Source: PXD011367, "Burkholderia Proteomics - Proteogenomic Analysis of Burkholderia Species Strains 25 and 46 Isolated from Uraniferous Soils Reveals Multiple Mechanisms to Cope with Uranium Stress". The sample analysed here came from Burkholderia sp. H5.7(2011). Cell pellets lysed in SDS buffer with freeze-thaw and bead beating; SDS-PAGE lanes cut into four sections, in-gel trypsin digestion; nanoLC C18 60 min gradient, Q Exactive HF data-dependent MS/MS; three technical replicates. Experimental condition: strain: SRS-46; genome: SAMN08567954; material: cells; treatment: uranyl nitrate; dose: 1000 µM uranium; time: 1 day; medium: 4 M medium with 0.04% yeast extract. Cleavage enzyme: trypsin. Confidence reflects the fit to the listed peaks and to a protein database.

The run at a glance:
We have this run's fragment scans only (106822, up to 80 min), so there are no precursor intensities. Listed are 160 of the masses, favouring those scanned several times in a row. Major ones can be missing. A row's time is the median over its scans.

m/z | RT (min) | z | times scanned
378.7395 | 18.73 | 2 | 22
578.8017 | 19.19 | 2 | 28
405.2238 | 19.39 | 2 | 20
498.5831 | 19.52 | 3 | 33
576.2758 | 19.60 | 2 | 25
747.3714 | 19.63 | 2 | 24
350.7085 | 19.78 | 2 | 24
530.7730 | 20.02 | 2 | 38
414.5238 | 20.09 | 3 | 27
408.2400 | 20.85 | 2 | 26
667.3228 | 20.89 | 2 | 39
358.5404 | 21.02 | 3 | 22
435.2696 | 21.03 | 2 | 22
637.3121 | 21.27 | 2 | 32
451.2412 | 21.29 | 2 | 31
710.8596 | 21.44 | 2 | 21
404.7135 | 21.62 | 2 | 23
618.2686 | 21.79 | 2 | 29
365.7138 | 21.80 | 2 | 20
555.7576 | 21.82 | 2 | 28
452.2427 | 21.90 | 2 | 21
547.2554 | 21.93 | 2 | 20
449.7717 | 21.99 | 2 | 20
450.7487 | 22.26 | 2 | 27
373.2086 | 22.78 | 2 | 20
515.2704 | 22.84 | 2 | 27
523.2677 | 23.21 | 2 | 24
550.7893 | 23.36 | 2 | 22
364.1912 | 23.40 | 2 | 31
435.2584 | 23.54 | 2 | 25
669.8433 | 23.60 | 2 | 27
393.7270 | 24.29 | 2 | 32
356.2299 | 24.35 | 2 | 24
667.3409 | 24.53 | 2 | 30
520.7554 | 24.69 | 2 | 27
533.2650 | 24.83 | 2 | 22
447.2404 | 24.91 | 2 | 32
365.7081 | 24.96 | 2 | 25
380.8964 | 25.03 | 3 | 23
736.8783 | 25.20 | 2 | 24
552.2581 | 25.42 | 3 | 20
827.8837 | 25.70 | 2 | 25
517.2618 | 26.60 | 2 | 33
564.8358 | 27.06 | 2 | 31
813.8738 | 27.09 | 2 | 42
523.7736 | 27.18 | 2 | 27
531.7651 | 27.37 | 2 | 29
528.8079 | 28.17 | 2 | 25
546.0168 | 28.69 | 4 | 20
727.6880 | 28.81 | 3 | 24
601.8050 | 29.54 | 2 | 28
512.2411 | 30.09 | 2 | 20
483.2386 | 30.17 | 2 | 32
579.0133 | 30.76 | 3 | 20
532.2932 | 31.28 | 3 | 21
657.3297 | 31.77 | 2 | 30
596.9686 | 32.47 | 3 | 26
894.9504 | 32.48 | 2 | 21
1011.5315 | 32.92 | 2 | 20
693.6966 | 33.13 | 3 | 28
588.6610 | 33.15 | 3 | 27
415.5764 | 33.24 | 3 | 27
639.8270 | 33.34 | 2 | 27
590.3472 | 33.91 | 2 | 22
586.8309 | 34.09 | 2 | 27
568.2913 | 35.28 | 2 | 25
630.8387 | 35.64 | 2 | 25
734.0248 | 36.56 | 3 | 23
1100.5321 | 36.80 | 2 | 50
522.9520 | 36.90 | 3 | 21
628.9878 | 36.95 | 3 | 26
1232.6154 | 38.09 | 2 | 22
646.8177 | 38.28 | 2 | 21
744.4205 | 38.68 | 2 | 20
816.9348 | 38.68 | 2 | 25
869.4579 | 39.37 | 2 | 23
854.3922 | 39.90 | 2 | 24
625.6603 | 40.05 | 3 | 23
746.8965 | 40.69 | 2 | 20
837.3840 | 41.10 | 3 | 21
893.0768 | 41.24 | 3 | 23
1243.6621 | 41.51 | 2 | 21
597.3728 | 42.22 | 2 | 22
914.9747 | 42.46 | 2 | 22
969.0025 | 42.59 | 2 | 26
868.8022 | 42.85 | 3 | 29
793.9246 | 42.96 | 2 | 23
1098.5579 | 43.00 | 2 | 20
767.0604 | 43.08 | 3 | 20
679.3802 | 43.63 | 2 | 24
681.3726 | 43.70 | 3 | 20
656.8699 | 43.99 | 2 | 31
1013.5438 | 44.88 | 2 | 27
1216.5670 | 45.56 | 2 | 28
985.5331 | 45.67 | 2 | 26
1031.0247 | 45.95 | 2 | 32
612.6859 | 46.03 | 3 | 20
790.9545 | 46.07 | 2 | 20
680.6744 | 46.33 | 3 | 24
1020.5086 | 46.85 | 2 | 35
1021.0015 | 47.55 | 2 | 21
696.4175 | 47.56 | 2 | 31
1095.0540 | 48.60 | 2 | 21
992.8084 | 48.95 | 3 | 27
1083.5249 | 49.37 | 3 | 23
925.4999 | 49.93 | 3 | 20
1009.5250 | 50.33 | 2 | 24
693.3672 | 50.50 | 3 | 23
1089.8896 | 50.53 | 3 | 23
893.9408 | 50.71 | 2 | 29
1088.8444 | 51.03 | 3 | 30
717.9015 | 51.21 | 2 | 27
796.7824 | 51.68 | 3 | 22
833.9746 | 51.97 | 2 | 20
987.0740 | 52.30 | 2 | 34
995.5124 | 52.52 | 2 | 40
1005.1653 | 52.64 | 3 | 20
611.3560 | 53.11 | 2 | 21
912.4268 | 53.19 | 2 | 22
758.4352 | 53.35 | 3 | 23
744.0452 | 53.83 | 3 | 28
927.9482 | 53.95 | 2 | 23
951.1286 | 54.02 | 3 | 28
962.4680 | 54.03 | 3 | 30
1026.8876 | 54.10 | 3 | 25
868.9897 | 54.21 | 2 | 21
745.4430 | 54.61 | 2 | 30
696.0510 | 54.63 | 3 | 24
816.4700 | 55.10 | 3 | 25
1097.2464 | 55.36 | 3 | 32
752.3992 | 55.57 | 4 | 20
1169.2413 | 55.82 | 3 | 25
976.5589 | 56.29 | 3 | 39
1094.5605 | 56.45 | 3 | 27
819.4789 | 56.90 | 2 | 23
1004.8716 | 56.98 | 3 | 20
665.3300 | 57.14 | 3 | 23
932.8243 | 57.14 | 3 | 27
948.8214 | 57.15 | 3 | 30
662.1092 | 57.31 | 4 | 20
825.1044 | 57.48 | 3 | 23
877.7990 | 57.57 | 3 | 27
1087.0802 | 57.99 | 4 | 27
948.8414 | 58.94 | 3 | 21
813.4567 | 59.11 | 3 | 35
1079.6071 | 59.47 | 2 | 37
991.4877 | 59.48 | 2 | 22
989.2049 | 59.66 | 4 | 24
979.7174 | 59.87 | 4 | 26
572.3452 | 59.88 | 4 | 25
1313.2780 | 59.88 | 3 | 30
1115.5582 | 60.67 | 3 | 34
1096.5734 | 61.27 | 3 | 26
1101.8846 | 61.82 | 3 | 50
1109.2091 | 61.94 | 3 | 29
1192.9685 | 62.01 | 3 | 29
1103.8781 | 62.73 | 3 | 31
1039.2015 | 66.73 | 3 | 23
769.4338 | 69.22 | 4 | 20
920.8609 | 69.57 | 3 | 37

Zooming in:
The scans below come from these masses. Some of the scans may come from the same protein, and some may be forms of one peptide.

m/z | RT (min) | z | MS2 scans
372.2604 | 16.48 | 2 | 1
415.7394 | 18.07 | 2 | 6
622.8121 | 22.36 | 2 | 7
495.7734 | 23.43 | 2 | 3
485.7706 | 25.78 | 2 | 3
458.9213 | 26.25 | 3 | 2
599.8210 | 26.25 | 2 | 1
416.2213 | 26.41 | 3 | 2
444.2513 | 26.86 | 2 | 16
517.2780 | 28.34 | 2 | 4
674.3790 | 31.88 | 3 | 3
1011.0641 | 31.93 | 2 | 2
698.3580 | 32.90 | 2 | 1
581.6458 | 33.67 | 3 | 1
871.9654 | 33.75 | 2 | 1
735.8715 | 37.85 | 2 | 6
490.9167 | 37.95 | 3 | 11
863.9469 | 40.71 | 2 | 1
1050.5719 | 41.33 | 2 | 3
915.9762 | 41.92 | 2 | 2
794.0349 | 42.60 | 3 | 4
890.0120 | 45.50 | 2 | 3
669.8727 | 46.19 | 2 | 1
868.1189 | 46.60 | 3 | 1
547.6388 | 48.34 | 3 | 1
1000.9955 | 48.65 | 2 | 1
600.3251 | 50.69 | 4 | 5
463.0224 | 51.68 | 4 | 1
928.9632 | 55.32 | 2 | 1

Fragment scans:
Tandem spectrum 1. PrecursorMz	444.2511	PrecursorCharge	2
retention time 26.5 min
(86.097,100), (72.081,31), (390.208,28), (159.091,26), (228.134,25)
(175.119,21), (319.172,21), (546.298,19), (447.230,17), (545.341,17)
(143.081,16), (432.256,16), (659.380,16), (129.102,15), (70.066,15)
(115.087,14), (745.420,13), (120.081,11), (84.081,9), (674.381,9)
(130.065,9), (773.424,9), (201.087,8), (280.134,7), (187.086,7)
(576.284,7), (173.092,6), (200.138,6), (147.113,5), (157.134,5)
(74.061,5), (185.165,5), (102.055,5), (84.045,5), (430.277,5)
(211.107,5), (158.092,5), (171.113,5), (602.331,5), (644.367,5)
Assignments: 175.12 y1, 432.26 y4, 545.34 y5, 674.38 y6, 745.42 y7, 143.08 b2, 158.09 y1-NH3, 115.09 a2, 84.05 imm. E-H2O, 86.10 imm. L/I, 102.06 imm. E
Peptide matches: {"AAAELGISR": "90%"}
Likely also present: INIVGNTR (2+), giving 228.13 b2, 390.21 y3, 447.23 y4, 546.30 y5, 659.38 y6, 773.42 y7

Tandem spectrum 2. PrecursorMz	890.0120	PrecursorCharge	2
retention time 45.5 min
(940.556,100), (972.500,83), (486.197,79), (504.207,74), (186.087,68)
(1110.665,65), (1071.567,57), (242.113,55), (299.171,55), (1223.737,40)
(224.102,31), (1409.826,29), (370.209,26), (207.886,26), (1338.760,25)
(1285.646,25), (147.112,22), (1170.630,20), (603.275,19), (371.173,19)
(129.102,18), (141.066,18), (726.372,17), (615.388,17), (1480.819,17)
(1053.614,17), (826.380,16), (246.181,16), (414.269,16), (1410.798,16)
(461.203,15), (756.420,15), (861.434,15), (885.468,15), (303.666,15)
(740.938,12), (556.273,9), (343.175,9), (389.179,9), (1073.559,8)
Assignments: 147.11 y1, 246.18 y2, 615.39 y5, 940.56 y8, 1110.67 y10, 1223.74 y11, 1338.76 y12, 1409.83 y13, 1480.82 y14, 740.94 y14++, 186.09 b2, 299.17 b3, 370.21 b4, 556.27 b6, 726.37 b8, 129.10 y1-H2O
Peptide matches: {"ANIAADLGLPLDRVNVK": "99%"}

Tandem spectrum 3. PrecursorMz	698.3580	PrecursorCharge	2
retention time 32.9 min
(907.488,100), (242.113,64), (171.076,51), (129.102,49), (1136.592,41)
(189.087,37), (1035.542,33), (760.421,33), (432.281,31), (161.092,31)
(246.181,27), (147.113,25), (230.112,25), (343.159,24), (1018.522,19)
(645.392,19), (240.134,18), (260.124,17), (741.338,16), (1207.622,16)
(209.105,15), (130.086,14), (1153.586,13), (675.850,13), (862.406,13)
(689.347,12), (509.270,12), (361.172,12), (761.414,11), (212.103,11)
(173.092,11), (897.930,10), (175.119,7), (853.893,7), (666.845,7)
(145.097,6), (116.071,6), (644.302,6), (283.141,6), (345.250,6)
Assignments: 147.11 y1, 246.18 y2, 345.25 y3, 432.28 y4, 645.39 y6, 760.42 y7, 907.49 y8, 1035.54 y9, 1136.59 y10, 1207.62 y11, 189.09 b2, 260.12 b3, 361.17 b4, 129.10 y1-H2O, 130.09 y1-NH3, 1018.52 y9-NH3, 509.27 y9-H2O++, 171.08 b2-H2O, 242.11 b3-H2O, 343.16 b4-H2O, 161.09 a2, 689.35 p-H2O++, 145.10 int AT-CO, 173.09 int AT, 212.10 int TQ-H2O, 230.11 int TQ
Peptide matches: {"TSATQFDNVSVVK": "99%"}

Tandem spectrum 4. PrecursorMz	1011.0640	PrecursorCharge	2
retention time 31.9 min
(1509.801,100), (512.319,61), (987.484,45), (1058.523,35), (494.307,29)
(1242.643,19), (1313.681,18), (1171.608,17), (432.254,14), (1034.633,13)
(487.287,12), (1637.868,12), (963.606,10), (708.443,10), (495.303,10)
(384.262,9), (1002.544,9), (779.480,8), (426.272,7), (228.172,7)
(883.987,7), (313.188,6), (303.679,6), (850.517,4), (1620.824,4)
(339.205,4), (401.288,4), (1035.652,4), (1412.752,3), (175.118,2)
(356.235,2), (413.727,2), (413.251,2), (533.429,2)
Assignments: none made
Peptide matches: not identified

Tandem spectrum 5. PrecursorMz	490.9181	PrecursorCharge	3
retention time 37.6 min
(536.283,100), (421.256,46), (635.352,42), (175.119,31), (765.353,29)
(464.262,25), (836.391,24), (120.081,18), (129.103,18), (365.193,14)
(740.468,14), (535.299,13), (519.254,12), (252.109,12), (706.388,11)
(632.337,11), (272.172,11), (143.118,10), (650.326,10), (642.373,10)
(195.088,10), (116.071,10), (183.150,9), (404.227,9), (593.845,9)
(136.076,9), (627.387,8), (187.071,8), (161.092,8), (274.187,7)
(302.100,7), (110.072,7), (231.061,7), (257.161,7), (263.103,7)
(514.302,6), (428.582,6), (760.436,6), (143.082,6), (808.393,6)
Assignments: 175.12 y1, 274.19 y2, 421.26 y3, 536.28 y4, 635.35 y5, 706.39 y6, 195.09 b2, 252.11 b3, 365.19 b4, 464.26 b5, 535.30 b6, 650.33 b7, 765.35 b8, 836.39 b9, 257.16 y2-NH3, 404.23 y3-NH3, 519.25 y4-NH3, 808.39 a9, 187.07 int AD, 231.06 int DD, 263.10 int DF, 302.10 int ADD, 110.07 imm. H, 120.08 imm. F
Peptide matches: {"GHGLVADDAVDFVR": "99%"}

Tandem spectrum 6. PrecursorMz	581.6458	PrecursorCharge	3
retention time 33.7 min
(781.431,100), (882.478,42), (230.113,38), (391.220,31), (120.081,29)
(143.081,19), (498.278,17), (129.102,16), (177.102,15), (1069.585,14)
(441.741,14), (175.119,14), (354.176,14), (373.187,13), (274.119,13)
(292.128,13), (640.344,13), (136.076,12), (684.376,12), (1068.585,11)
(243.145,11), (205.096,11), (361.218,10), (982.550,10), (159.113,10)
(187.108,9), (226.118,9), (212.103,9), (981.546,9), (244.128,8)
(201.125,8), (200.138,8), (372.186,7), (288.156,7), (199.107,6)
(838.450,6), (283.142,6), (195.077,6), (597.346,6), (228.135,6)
Assignments: 175.12 y1, 361.22 y3, 498.28 y4, 597.35 y5, 684.38 y6, 781.43 y7, 391.22 y7++, 882.48 y8, 441.74 y8++, 981.55 y9, 1068.59 y10, 143.08 b2, 244.13 b3, 372.19 b4, 226.12 b3-H2O, 354.18 b4-H2O, 159.11 int SV-CO, 177.10 int GF-CO, 187.11 int SV, 199.11 int TP, 200.14 int QV-CO, 201.13 int VT, 205.10 int GF, 212.10 int TQ-H2O, 228.14 int QV, 230.11 int TQ, 274.12 int GFS-H2O, 288.16 int SVT, 292.13 int GFS, 120.08 imm. F, 982.55 y9 M+1, 1069.59 y10 M+1
Peptide matches: {"AATQVGFSVTPSVHSVR": "99%"}

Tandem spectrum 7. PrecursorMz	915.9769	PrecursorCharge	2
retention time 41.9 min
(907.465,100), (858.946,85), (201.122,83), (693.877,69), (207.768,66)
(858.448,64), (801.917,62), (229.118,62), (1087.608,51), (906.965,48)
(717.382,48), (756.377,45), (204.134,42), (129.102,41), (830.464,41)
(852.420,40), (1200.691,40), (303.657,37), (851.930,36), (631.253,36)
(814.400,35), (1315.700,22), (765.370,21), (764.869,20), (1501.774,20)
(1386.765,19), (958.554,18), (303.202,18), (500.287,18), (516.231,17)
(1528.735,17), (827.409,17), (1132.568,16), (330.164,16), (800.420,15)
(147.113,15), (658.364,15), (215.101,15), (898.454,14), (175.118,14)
Assignments: 147.11 y1, 204.13 y2, 303.20 y3, 717.38 y6, 830.46 y7, 958.55 y8, 1087.61 y9, 1200.69 y10, 1315.70 y11, 658.36 y11++, 1386.77 y12, 693.88 y12++, 1501.77 y13, 801.92 y14++, 858.45 y15++, 229.12 b2, 330.16 b3, 516.23 b5, 631.25 b6, 1528.74 b13, 764.87 b13++, 814.40 b14++, 129.10 y1-H2O, 756.38 b13-NH3++, 201.12 a2, 906.97 p-H2O++, 907.47 p-NH3++, 765.37 b13++ M+1, 858.95 y15++ M+1
Peptide matches: {"DLTDADLEKLREEVGK": "99%"}

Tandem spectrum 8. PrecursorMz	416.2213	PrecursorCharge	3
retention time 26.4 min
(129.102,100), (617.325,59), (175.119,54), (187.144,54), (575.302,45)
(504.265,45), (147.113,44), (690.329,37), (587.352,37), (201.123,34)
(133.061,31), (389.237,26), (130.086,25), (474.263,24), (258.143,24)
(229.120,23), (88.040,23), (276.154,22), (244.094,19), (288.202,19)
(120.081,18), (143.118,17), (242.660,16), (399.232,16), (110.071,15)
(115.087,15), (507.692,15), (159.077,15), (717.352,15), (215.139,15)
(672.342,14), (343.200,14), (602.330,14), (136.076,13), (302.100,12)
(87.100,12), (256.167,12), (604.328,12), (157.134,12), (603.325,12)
Assignments: 147.11 y1, 276.15 y2, 389.24 y3, 504.27 y4, 575.30 y5, 690.33 y6, 343.20 b3, 129.10 y1-H2O, 130.09 y1-NH3, 258.14 y2-H2O, 302.10 int DAD, 88.04 imm. D
Peptide matches: {"VKDLTDADLEK": "99%"}

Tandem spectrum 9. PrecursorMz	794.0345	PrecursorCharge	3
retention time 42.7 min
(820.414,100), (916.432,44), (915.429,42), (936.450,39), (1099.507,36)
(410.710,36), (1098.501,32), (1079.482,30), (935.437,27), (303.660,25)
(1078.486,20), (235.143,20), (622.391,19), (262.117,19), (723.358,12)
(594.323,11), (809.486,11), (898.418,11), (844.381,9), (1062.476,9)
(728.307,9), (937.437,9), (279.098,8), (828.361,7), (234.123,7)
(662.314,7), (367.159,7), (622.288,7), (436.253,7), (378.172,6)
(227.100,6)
Assignments: none made
Peptide matches: none found

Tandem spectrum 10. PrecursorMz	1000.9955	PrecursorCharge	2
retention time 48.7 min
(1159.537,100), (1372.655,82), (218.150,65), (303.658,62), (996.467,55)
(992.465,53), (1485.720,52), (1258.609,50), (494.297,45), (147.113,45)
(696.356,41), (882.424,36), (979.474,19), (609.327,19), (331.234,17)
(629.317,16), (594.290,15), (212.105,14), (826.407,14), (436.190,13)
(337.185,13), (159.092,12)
Assignments: none made
Peptide matches: no peptide assigned

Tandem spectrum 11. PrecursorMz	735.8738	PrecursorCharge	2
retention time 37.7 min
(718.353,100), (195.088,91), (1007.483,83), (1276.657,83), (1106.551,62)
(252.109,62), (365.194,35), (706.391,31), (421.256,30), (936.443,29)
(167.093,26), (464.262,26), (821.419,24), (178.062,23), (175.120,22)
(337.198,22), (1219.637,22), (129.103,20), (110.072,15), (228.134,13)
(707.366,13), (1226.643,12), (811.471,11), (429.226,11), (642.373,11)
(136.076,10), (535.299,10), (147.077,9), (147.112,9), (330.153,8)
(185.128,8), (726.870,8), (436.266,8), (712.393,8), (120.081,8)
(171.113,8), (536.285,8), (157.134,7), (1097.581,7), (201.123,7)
Same neutral mass as scan 5, at another charge and at about the same time. Shared peaks include that scan's b3, b4, b5, b6, y1, y3, y4 and y6.
Assignments: 175.12 y1, 421.26 y3, 536.29 y4, 706.39 y6, 821.42 y7, 936.44 y8, 1007.48 y9, 1106.55 y10, 1219.64 y11, 1276.66 y12, 707.37 y13++, 195.09 b2, 252.11 b3, 365.19 b4, 464.26 b5, 535.30 b6, 167.09 a2, 337.20 a4, 436.27 a5, 726.87 p-H2O++, 171.11 int GL, 110.07 imm. H, 120.08 imm. F
Peptide matches: {"GHGLVADDAVDFVR": "99%"}

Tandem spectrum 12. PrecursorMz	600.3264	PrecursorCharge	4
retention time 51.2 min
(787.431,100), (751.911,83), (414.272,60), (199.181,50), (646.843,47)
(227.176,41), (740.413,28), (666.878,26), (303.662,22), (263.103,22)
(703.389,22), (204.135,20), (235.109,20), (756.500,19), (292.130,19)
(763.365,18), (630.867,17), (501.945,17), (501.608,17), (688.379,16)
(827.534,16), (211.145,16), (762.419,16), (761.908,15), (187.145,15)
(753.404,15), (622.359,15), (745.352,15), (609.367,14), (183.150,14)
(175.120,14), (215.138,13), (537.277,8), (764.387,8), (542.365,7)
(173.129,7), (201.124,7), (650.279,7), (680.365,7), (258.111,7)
Assignments: none made
Peptide matches: none found

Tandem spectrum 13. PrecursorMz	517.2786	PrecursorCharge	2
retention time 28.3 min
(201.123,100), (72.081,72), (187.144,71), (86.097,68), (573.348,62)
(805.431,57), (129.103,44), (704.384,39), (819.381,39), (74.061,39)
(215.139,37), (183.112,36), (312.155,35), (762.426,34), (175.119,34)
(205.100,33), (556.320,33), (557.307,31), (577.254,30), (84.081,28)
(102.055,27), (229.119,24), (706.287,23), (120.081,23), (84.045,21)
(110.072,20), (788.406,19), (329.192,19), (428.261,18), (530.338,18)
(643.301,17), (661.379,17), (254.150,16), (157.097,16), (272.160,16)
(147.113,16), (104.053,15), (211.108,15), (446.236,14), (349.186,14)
Assignments: 175.12 y1, 573.35 y4, 704.38 y5, 805.43 y6, 229.12 b2, 329.19 y2-NH3, 556.32 y4-NH3, 788.41 y6-NH3, 211.11 b2-H2O, 312.16 b3-H2O, 102.06 a1, 201.12 a2, 72.08 imm. V, 74.06 imm. T, 84.05 imm. E-H2O, 86.10 imm. L/I, 104.05 imm. M
Peptide matches: {"EVTMNIK[Carbamyl]R": "90%"}

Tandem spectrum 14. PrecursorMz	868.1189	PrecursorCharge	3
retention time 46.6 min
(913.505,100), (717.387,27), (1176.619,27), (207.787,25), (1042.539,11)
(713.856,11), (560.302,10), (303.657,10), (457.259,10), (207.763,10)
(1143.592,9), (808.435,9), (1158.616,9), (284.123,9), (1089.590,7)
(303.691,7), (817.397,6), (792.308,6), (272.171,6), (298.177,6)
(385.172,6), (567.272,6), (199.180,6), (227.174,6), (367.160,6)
Assignments: 717.39 y6, 913.51 y8, 457.26 y8++, 1042.54 y9, 1143.59 y10, 713.86 y13++, 227.17 b2, 1176.62 b11, 1158.62 b11-H2O, 199.18 a2, 284.12 int PGE, 298.18 int PVT, 385.17 int TPGE
Peptide matches: {"LLTPHDLGLDTPGETEPVTLEQAR": "90%"}

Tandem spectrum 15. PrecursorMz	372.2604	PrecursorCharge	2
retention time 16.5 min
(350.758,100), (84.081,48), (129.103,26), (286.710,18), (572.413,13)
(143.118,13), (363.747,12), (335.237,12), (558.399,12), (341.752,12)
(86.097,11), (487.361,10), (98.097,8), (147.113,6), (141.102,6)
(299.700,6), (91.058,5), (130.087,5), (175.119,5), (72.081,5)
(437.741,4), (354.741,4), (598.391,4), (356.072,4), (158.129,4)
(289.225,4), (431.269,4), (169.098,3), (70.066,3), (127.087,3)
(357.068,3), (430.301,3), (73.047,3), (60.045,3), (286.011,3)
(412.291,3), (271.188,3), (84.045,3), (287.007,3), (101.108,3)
Assignments: none made
Peptide matches: not identified

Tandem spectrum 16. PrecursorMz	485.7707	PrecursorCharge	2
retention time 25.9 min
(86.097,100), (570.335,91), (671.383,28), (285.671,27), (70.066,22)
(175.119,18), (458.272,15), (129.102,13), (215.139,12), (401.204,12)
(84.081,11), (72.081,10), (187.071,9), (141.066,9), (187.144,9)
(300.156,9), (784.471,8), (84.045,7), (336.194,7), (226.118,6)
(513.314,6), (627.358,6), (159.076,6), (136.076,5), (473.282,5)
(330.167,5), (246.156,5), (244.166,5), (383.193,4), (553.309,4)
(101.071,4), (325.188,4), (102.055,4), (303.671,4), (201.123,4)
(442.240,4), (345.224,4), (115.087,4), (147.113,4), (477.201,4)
Assignments: 175.12 y1, 246.16 y2, 345.22 y3, 473.28 y4, 570.34 y5, 285.67 y5++, 671.38 y6, 336.19 y6++, 784.47 y7, 187.07 b2, 300.16 b3, 401.20 b4, 553.31 y5-NH3, 383.19 b4-H2O, 159.08 a2, 187.14 int IT-CO, 215.14 int IT, 226.12 int PQ, 325.19 int PQV, 330.17 int DIT, 70.07 imm. P, 72.08 imm. V, 84.05 imm. Q-NH3, 86.10 imm. L/I, 101.07 imm. Q
Peptide matches: {"ADITPQVAR": "99%"}

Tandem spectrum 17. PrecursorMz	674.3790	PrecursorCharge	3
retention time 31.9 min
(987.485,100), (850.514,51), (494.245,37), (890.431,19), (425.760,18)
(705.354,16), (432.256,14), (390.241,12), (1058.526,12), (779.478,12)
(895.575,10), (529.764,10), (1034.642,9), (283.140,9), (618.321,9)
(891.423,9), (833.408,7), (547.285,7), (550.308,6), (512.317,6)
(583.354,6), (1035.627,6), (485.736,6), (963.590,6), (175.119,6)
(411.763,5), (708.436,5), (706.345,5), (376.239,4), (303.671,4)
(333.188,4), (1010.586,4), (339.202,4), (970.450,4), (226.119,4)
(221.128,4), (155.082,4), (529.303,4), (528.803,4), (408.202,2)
Assignments: none made
Peptide matches: no peptide assigned

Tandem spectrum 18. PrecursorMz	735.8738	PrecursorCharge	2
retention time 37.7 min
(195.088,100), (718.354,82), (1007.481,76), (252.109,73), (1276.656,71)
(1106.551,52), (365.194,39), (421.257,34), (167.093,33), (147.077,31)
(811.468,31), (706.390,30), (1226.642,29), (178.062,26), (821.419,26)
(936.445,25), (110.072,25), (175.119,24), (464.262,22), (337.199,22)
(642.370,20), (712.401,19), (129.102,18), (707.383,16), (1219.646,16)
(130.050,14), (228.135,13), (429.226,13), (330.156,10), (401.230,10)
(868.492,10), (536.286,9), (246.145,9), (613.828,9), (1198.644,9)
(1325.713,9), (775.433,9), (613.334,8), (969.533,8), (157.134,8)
Same precursor as scan 11 and at about the same time. Recurring here: that scan's y4, y6, y7, y8, y9, y10, y11 and y12.
Assignments: 175.12 y1, 421.26 y3, 536.29 y4, 706.39 y6, 821.42 y7, 936.45 y8, 1007.48 y9, 1106.55 y10, 1219.65 y11, 1276.66 y12, 195.09 b2, 252.11 b3, 365.19 b4, 464.26 b5, 167.09 a2, 337.20 a4, 110.07 imm. H
Peptide matches: {"GHGLVADDAVDFVR": "99%"}

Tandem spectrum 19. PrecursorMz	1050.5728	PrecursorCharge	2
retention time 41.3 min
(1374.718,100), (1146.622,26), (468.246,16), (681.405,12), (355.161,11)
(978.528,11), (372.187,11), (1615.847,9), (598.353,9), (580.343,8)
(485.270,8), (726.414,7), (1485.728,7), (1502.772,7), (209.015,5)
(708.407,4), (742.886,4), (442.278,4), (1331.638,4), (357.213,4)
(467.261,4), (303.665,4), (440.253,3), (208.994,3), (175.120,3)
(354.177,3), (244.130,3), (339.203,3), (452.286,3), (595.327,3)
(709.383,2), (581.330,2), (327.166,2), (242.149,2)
Assignments: none made
Peptide matches: not identified

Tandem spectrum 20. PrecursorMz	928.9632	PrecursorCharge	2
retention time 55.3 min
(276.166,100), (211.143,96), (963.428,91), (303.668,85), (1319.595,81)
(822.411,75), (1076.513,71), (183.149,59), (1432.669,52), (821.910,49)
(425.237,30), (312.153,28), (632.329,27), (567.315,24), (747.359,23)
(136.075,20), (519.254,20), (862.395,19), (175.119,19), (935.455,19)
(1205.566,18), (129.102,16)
Assignments: 175.12 y1, 276.17 y2, 519.25 y5, 632.33 y6, 747.36 y7, 862.40 y8, 963.43 y9, 1076.51 y10, 1205.57 y11, 1319.60 y12, 1432.67 y13, 821.91 y15++, 312.15 b3, 425.24 b4, 183.15 int PL-CO, 211.14 int PL, 822.41 y15++ M+1
Peptide matches: {"DVPLLNELTDDLGADTR": "99%"}

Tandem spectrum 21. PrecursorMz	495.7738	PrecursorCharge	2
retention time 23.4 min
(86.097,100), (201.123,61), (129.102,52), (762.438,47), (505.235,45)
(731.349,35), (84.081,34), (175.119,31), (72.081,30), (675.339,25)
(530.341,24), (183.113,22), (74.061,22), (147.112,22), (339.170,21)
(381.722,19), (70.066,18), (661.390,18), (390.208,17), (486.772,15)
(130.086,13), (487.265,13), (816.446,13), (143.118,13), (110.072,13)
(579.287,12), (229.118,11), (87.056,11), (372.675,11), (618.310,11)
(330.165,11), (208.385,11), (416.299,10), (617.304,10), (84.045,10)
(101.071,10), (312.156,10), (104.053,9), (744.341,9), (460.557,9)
Against scan 13, this peptide measures about 43.01 Da lighter. Recurring here: that scan's b2 and y1. Moved by the same mass: scan 13's y4 to 530.34, y5 to 661.39, y6 to 762.44.
Assignments: 175.12 y1, 416.30 y3, 530.34 y4, 661.39 y5, 762.44 y6, 381.72 y6++, 229.12 b2, 330.17 b3, 312.16 b3-H2O, 201.12 a2, 486.77 p-H2O++, 487.27 p-NH3++, 72.08 imm. V, 74.06 imm. T, 84.05 imm. E-H2O, 84.08 imm. K-NH3, 86.10 imm. L/I, 87.06 imm. N, 104.05 imm. M
Peptide matches: {"EVTMNIKR": "95%"}

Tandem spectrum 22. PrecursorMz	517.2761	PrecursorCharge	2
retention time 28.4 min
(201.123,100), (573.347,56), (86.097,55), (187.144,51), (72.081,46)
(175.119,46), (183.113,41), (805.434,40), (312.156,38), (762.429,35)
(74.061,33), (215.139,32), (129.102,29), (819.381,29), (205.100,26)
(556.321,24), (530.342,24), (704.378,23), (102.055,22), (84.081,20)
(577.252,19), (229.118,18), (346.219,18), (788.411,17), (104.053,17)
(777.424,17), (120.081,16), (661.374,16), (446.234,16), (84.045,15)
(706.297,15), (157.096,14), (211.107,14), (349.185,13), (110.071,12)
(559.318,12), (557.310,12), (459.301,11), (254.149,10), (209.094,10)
Same precursor as scan 13 and at about the same time. Recurring here: scan 13's b2, y1, y4 and y6.
Assignments: 175.12 y1, 346.22 y2, 459.30 y3, 573.35 y4, 805.43 y6, 229.12 b2, 556.32 y4-NH3, 788.41 y6-NH3, 211.11 b2-H2O, 312.16 b3-H2O, 102.06 a1, 201.12 a2, 72.08 imm. V, 74.06 imm. T, 84.05 imm. E-H2O, 86.10 imm. L/I, 104.05 imm. M
Peptide matches: {"EVTMNIK[Carbamyl]R": "90%"}

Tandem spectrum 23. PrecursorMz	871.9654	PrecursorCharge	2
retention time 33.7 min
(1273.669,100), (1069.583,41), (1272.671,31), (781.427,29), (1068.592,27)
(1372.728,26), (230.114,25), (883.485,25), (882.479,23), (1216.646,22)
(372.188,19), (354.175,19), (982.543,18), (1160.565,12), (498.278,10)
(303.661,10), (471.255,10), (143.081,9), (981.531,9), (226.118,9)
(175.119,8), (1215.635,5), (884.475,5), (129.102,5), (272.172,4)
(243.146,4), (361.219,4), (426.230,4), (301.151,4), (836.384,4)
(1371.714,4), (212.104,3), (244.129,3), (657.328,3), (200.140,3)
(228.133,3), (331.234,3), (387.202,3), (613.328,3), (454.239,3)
Same neutral mass as scan 6, at another charge and at about the same time. The peaks in common include scan 6's b2, b3, b4, y1, y3, y4, y7 and y8.
Assignments: 175.12 y1, 361.22 y3, 498.28 y4, 781.43 y7, 882.48 y8, 1215.64 y11, 1272.67 y12, 143.08 b2, 244.13 b3, 372.19 b4, 471.26 b5, 226.12 b3-H2O, 354.18 b4-H2O, 657.33 b7-H2O, 301.15 int ATQ, 883.49 y8 M+1
Peptide matches: {"AATQVGFSVTPSVHSVR": "99%"}

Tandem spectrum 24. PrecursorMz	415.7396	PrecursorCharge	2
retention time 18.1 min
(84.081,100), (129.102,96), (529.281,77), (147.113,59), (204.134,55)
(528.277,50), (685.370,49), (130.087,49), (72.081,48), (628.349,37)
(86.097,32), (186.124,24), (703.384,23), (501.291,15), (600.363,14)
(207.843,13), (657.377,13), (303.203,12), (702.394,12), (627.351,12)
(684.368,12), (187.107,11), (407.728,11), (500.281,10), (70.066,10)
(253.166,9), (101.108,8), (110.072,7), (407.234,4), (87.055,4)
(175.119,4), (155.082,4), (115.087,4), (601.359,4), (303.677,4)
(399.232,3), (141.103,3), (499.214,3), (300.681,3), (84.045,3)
Relative to scan 7, this peptide measures about 1000.47 Da lighter. Shared peaks include scan 7's y1, y2 and y3.
Assignments: 147.11 y1, 204.13 y2, 303.20 y3, 399.23 b3, 528.28 b4, 627.35 b5, 684.37 b6, 129.10 y1-H2O, 130.09 y1-NH3, 186.12 y2-H2O, 187.11 y2-NH3, 253.17 b2-NH3, 500.28 a4, 72.08 imm. V, 84.05 imm. E-H2O, 84.08 imm. K-NH3, 86.10 imm. L/I, 101.11 imm. K
Peptide matches: {"LREEVGK": "90%"}

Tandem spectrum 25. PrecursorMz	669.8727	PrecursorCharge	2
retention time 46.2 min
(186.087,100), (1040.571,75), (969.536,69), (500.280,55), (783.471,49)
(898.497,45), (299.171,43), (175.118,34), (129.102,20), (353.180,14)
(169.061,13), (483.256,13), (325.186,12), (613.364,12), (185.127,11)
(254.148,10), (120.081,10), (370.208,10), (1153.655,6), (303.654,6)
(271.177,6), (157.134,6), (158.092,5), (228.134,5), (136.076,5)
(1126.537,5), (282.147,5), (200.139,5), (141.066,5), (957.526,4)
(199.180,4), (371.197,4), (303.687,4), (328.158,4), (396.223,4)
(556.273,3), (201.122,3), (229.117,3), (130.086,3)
Relative to scan 2, the neutral mass is about 440.28 Da lighter. The peaks in common include scan 2's b2, b3, b4 and b6. Shifted by that mass: scan 2's y8 to 500.28 (y4 here), y11 to 783.47 (y7 here), y12 to 898.50 (y8 here), y13 to 969.54 (y9 here).
Assignments: 175.12 y1, 500.28 y4, 613.36 y5, 783.47 y7, 898.50 y8, 969.54 y9, 1040.57 y10, 1153.66 y11, 186.09 b2, 299.17 b3, 370.21 b4, 556.27 b6, 483.26 y4-NH3, 169.06 b2-NH3, 282.15 b3-NH3, 353.18 b4-NH3, 158.09 a2, 271.18 a3, 157.13 int IA-CO, 185.13 int IA, 200.14 int NI-CO, 201.12 int DL-CO, 228.13 int NI, 229.12 int DL
Peptide matches: {"ANIAADLGLPLDR": "99%"}

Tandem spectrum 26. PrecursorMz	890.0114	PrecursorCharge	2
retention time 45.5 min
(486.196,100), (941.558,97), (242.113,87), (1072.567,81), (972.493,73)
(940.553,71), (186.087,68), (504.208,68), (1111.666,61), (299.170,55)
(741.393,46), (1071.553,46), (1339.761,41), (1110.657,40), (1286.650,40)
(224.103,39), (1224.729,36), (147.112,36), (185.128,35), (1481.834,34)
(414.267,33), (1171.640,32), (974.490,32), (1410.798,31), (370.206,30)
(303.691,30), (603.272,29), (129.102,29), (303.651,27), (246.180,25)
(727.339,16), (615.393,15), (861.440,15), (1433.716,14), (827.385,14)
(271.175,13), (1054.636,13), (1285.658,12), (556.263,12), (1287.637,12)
Same precursor as scan 2 and at about the same time. Shared peaks include scan 2's b2, b3, b4, y1, y2, y5, y8 and y10.
Assignments: 147.11 y1, 246.18 y2, 615.39 y5, 940.55 y8, 1110.66 y10, 186.09 b2, 299.17 b3, 370.21 b4, 129.10 y1-H2O, 271.18 a3
Peptide matches: {"ANIAADLGLPLDRVNVK": "99%"}

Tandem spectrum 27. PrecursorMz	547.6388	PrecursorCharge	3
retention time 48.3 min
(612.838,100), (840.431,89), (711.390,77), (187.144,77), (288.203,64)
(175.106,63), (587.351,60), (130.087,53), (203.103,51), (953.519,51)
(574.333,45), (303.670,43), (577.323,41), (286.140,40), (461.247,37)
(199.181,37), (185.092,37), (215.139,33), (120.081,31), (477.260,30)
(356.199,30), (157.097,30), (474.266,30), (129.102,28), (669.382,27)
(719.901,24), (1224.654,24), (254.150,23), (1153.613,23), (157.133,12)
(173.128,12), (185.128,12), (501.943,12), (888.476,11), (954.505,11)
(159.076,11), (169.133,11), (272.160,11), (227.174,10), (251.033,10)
Assignments: 574.33 y5, 711.39 y6, 356.20 y6++, 840.43 y7, 953.52 y8, 477.26 y8++, 1153.61 y10, 577.32 y10++, 1224.65 y11, 612.84 y11++, 669.38 y12++, 719.90 y13++, 203.10 b2, 185.09 b2-H2O, 286.14 b3-H2O, 175.11 a2, 157.13 int IA-CO, 159.08 int AS, 185.13 int IA, 187.14 int TI-CO, 199.18 int LL-CO, 215.14 int TI, 227.17 int LL, 254.15 int IAS-H2O, 272.16 int IAS
Peptide matches: {"TTTIASLLEHVNATR[Methyl]": "35%"}

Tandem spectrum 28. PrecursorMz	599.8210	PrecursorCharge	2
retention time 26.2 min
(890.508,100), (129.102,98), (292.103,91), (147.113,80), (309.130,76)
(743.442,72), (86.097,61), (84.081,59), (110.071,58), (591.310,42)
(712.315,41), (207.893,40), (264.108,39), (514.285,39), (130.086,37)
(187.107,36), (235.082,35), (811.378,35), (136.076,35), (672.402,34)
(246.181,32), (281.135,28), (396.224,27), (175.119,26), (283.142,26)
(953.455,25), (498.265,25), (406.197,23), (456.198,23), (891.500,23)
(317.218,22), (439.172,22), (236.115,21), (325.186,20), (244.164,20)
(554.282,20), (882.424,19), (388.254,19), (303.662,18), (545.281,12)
Assignments: 147.11 y1, 246.18 y2, 317.22 y3, 388.25 y4, 244.16 y5++, 672.40 y7, 743.44 y8, 890.51 y9, 514.29 y10++, 309.13 b2, 456.20 b3, 712.32 b6, 811.38 b7, 406.20 b7++, 882.42 b8, 953.46 b9, 129.10 y1-H2O, 130.09 y1-NH3, 292.10 b2-NH3, 439.17 b3-NH3, 281.14 a2, 591.31 p-NH3++, 84.08 imm. K-NH3, 110.07 imm. H
Peptide matches: {"[Carbamidomethyl]-NHFAGQVAAVK": "45%", "NH[Carbamidomethyl]FAGQVAAVK": "35%"}
Too few site-determining ions to place the modification firmly.

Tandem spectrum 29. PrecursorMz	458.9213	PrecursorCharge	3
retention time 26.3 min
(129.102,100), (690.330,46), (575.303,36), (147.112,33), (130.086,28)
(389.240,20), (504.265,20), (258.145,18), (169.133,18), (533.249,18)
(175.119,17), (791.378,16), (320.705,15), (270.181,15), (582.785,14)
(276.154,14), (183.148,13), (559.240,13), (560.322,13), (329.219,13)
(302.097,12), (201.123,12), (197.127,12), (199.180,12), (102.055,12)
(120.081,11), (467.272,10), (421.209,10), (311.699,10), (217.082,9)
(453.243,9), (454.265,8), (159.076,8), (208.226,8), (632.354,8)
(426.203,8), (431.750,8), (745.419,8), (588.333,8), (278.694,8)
Compared with scan 8, the neutral mass is about 128.10 Da heavier. Shared peaks include that scan's y1, y2, y3, y4, y5 and y6.
Assignments: 147.11 y1, 276.15 y2, 389.24 y3, 504.27 y4, 575.30 y5, 690.33 y6, 791.38 y7, 129.10 y1-H2O, 130.09 y1-NH3, 258.15 y2-H2O, 454.27 b4-NH3, 453.24 p-NH3+++, 302.10 int DAD, 102.06 imm. E
Peptide matches: {"KVKDLTDADLEK": "99%"}

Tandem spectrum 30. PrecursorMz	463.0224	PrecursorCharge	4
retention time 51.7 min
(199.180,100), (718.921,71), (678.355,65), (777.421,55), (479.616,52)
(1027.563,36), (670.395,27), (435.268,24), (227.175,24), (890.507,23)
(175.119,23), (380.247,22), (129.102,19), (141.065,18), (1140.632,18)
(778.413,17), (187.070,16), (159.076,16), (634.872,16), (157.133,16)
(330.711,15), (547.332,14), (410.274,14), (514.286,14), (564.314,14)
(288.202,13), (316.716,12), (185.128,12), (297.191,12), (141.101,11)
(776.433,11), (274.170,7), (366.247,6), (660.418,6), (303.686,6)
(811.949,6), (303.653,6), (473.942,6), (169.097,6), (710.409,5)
Assignments: 175.12 y1, 288.20 y2, 435.27 y3, 564.31 y4, 678.36 y5, 777.42 y6, 890.51 y7, 1027.56 y8, 514.29 y8++, 634.87 y10++, 670.40 y11++, 718.92 y12++, 479.62 y12+++, 776.43 y13++, 811.95 y14++, 227.18 b2, 710.41 y12-NH3++, 199.18 a2, 141.10 int PA-CO, 157.13 int IA-CO, 159.08 int AD-CO, 169.10 int PA, 185.13 int IA, 187.07 int AD, 297.19 int PAK, 410.27 int PAKL, 547.33 int PAKLH, 660.42 int PAKLHL
Peptide matches: {"LIADPAKLHLVNEFLR": "99%"}

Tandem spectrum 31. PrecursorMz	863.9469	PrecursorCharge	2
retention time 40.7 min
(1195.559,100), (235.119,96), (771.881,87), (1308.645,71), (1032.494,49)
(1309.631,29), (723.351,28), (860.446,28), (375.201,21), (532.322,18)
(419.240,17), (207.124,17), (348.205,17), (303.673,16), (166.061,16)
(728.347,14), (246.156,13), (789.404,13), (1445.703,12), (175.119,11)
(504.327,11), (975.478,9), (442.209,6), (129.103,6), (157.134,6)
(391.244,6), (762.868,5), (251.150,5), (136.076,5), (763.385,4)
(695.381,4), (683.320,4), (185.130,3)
Assignments: 175.12 y1, 246.16 y2, 375.20 y3, 789.40 y7, 860.45 y8, 975.48 y9, 1032.49 y10, 1195.56 y11, 1308.65 y12, 1445.70 y13, 723.35 y13++, 771.88 y14++, 185.13 b2, 419.24 b4, 532.32 b5, 695.38 b6, 762.87 y14-H2O++, 157.13 a2, 391.24 a4, 504.33 a5, 207.12 int PH-CO, 235.12 int PH, 251.15 int HL, 348.21 int LPH, 136.08 imm. Y
Peptide matches: {"ALPHLYGDASVLDEAR": "99%"}

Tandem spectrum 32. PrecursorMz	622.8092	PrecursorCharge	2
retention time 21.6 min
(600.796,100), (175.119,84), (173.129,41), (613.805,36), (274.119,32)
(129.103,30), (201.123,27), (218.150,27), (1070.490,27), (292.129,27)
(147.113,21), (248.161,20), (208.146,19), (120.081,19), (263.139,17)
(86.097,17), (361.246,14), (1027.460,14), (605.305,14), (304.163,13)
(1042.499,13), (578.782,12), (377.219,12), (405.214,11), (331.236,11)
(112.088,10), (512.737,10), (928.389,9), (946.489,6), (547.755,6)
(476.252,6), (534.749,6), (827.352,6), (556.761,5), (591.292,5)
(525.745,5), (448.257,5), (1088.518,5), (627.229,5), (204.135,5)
Assignments: none made
Peptide matches: no peptide assigned

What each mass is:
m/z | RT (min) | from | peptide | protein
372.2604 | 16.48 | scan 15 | unlabelled | -
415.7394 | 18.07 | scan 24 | LREEVGK | rpsM
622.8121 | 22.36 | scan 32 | unlabelled | -
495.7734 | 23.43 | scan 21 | EVTMNIKR | rpsM
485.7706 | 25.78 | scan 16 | ADITPQVAR | hisZ
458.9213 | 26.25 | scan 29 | KVKDLTDADLEK | rpsM
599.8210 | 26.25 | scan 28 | [Carbamidomethyl]-NHFAGQVAAVK (site uncertain) | Transporter (A0A105F9V3)
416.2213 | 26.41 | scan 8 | VKDLTDADLEK | rpsM
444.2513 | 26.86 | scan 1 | AAAELGISR | Fis family transcriptional regulator (A0A1B4PYZ7)
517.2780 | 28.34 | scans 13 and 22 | EVTMNIK[Carbamyl]R | rpsM
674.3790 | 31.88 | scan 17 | unlabelled | -
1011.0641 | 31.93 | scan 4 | unlabelled | -
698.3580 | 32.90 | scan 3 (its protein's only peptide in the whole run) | TSATQFDNVSVVK | ppnP (rests on one peptide)
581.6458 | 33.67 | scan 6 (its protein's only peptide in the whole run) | AATQVGFSVTPSVHSVR | Amino acid-binding protein (A0A2S8IH09) (rests on one peptide)
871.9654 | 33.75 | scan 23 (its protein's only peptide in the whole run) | AATQVGFSVTPSVHSVR | Amino acid-binding protein (A0A2S8IH09) (rests on one peptide)
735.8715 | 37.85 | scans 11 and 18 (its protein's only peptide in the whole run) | GHGLVADDAVDFVR | hprK (rests on one peptide)
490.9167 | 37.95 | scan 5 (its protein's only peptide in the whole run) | GHGLVADDAVDFVR | hprK (rests on one peptide)
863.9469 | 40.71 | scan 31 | ALPHLYGDASVLDEAR | hisZ
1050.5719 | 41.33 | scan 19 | unlabelled | -
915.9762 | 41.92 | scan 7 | DLTDADLEKLREEVGK | rpsM
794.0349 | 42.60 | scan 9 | unlabelled | -
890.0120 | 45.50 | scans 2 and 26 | ANIAADLGLPLDRVNVK | ispF
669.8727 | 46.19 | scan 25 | ANIAADLGLPLDR | ispF
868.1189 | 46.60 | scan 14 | LLTPHDLGLDTPGETEPVTLEQAR | Fis family transcriptional regulator (A0A1B4PYZ7)
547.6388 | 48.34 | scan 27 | TTTIASLLEHVNATR[Methyl] (only a guess) | Twitching motility protein PilT (A0A119UU63), if the peptide is right
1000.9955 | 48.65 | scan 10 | unlabelled | -
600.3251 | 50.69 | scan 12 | unlabelled | -
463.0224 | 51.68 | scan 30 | LIADPAKLHLVNEFLR | Twitching motility protein PilT (A0A119UU63)
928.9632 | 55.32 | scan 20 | DVPLLNELTDDLGADTR | hisZ

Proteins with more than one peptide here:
- Scans 1 and 14: 2 peptides of Fis family transcriptional regulator (WT26_24075, A0A1B4PYZ7, Burkholderia cepacia). These scans cover residues 402-425 and 447-455 of its 495 residues.
- Scans 2, 25 and 26: 2 peptides of 2-C-methyl-D-erythritol 2,4-cyclodiphosphate synthase (ispF, A0AAQ0JK08, Burkholderia cepacia). These scans cover residues 116-132 of its 161 residues.
- Scans 7, 8, 13, 21, 22, 24 and 29: 5 peptides of Small ribosomal subunit protein uS13 (rpsM, A0A0J5ZC00, Burkholderia cepacia). These scans cover residues 44-62 and 72-79 of its 121 residues.
- Scans 16, 20 and 31: 3 peptides of ATP phosphoribosyltransferase regulatory subunit (hisZ, A0A102NDQ6, Burkholderia ubonensis). These scans cover residues 79-87, 191-207 and 212-227 of its 382 residues.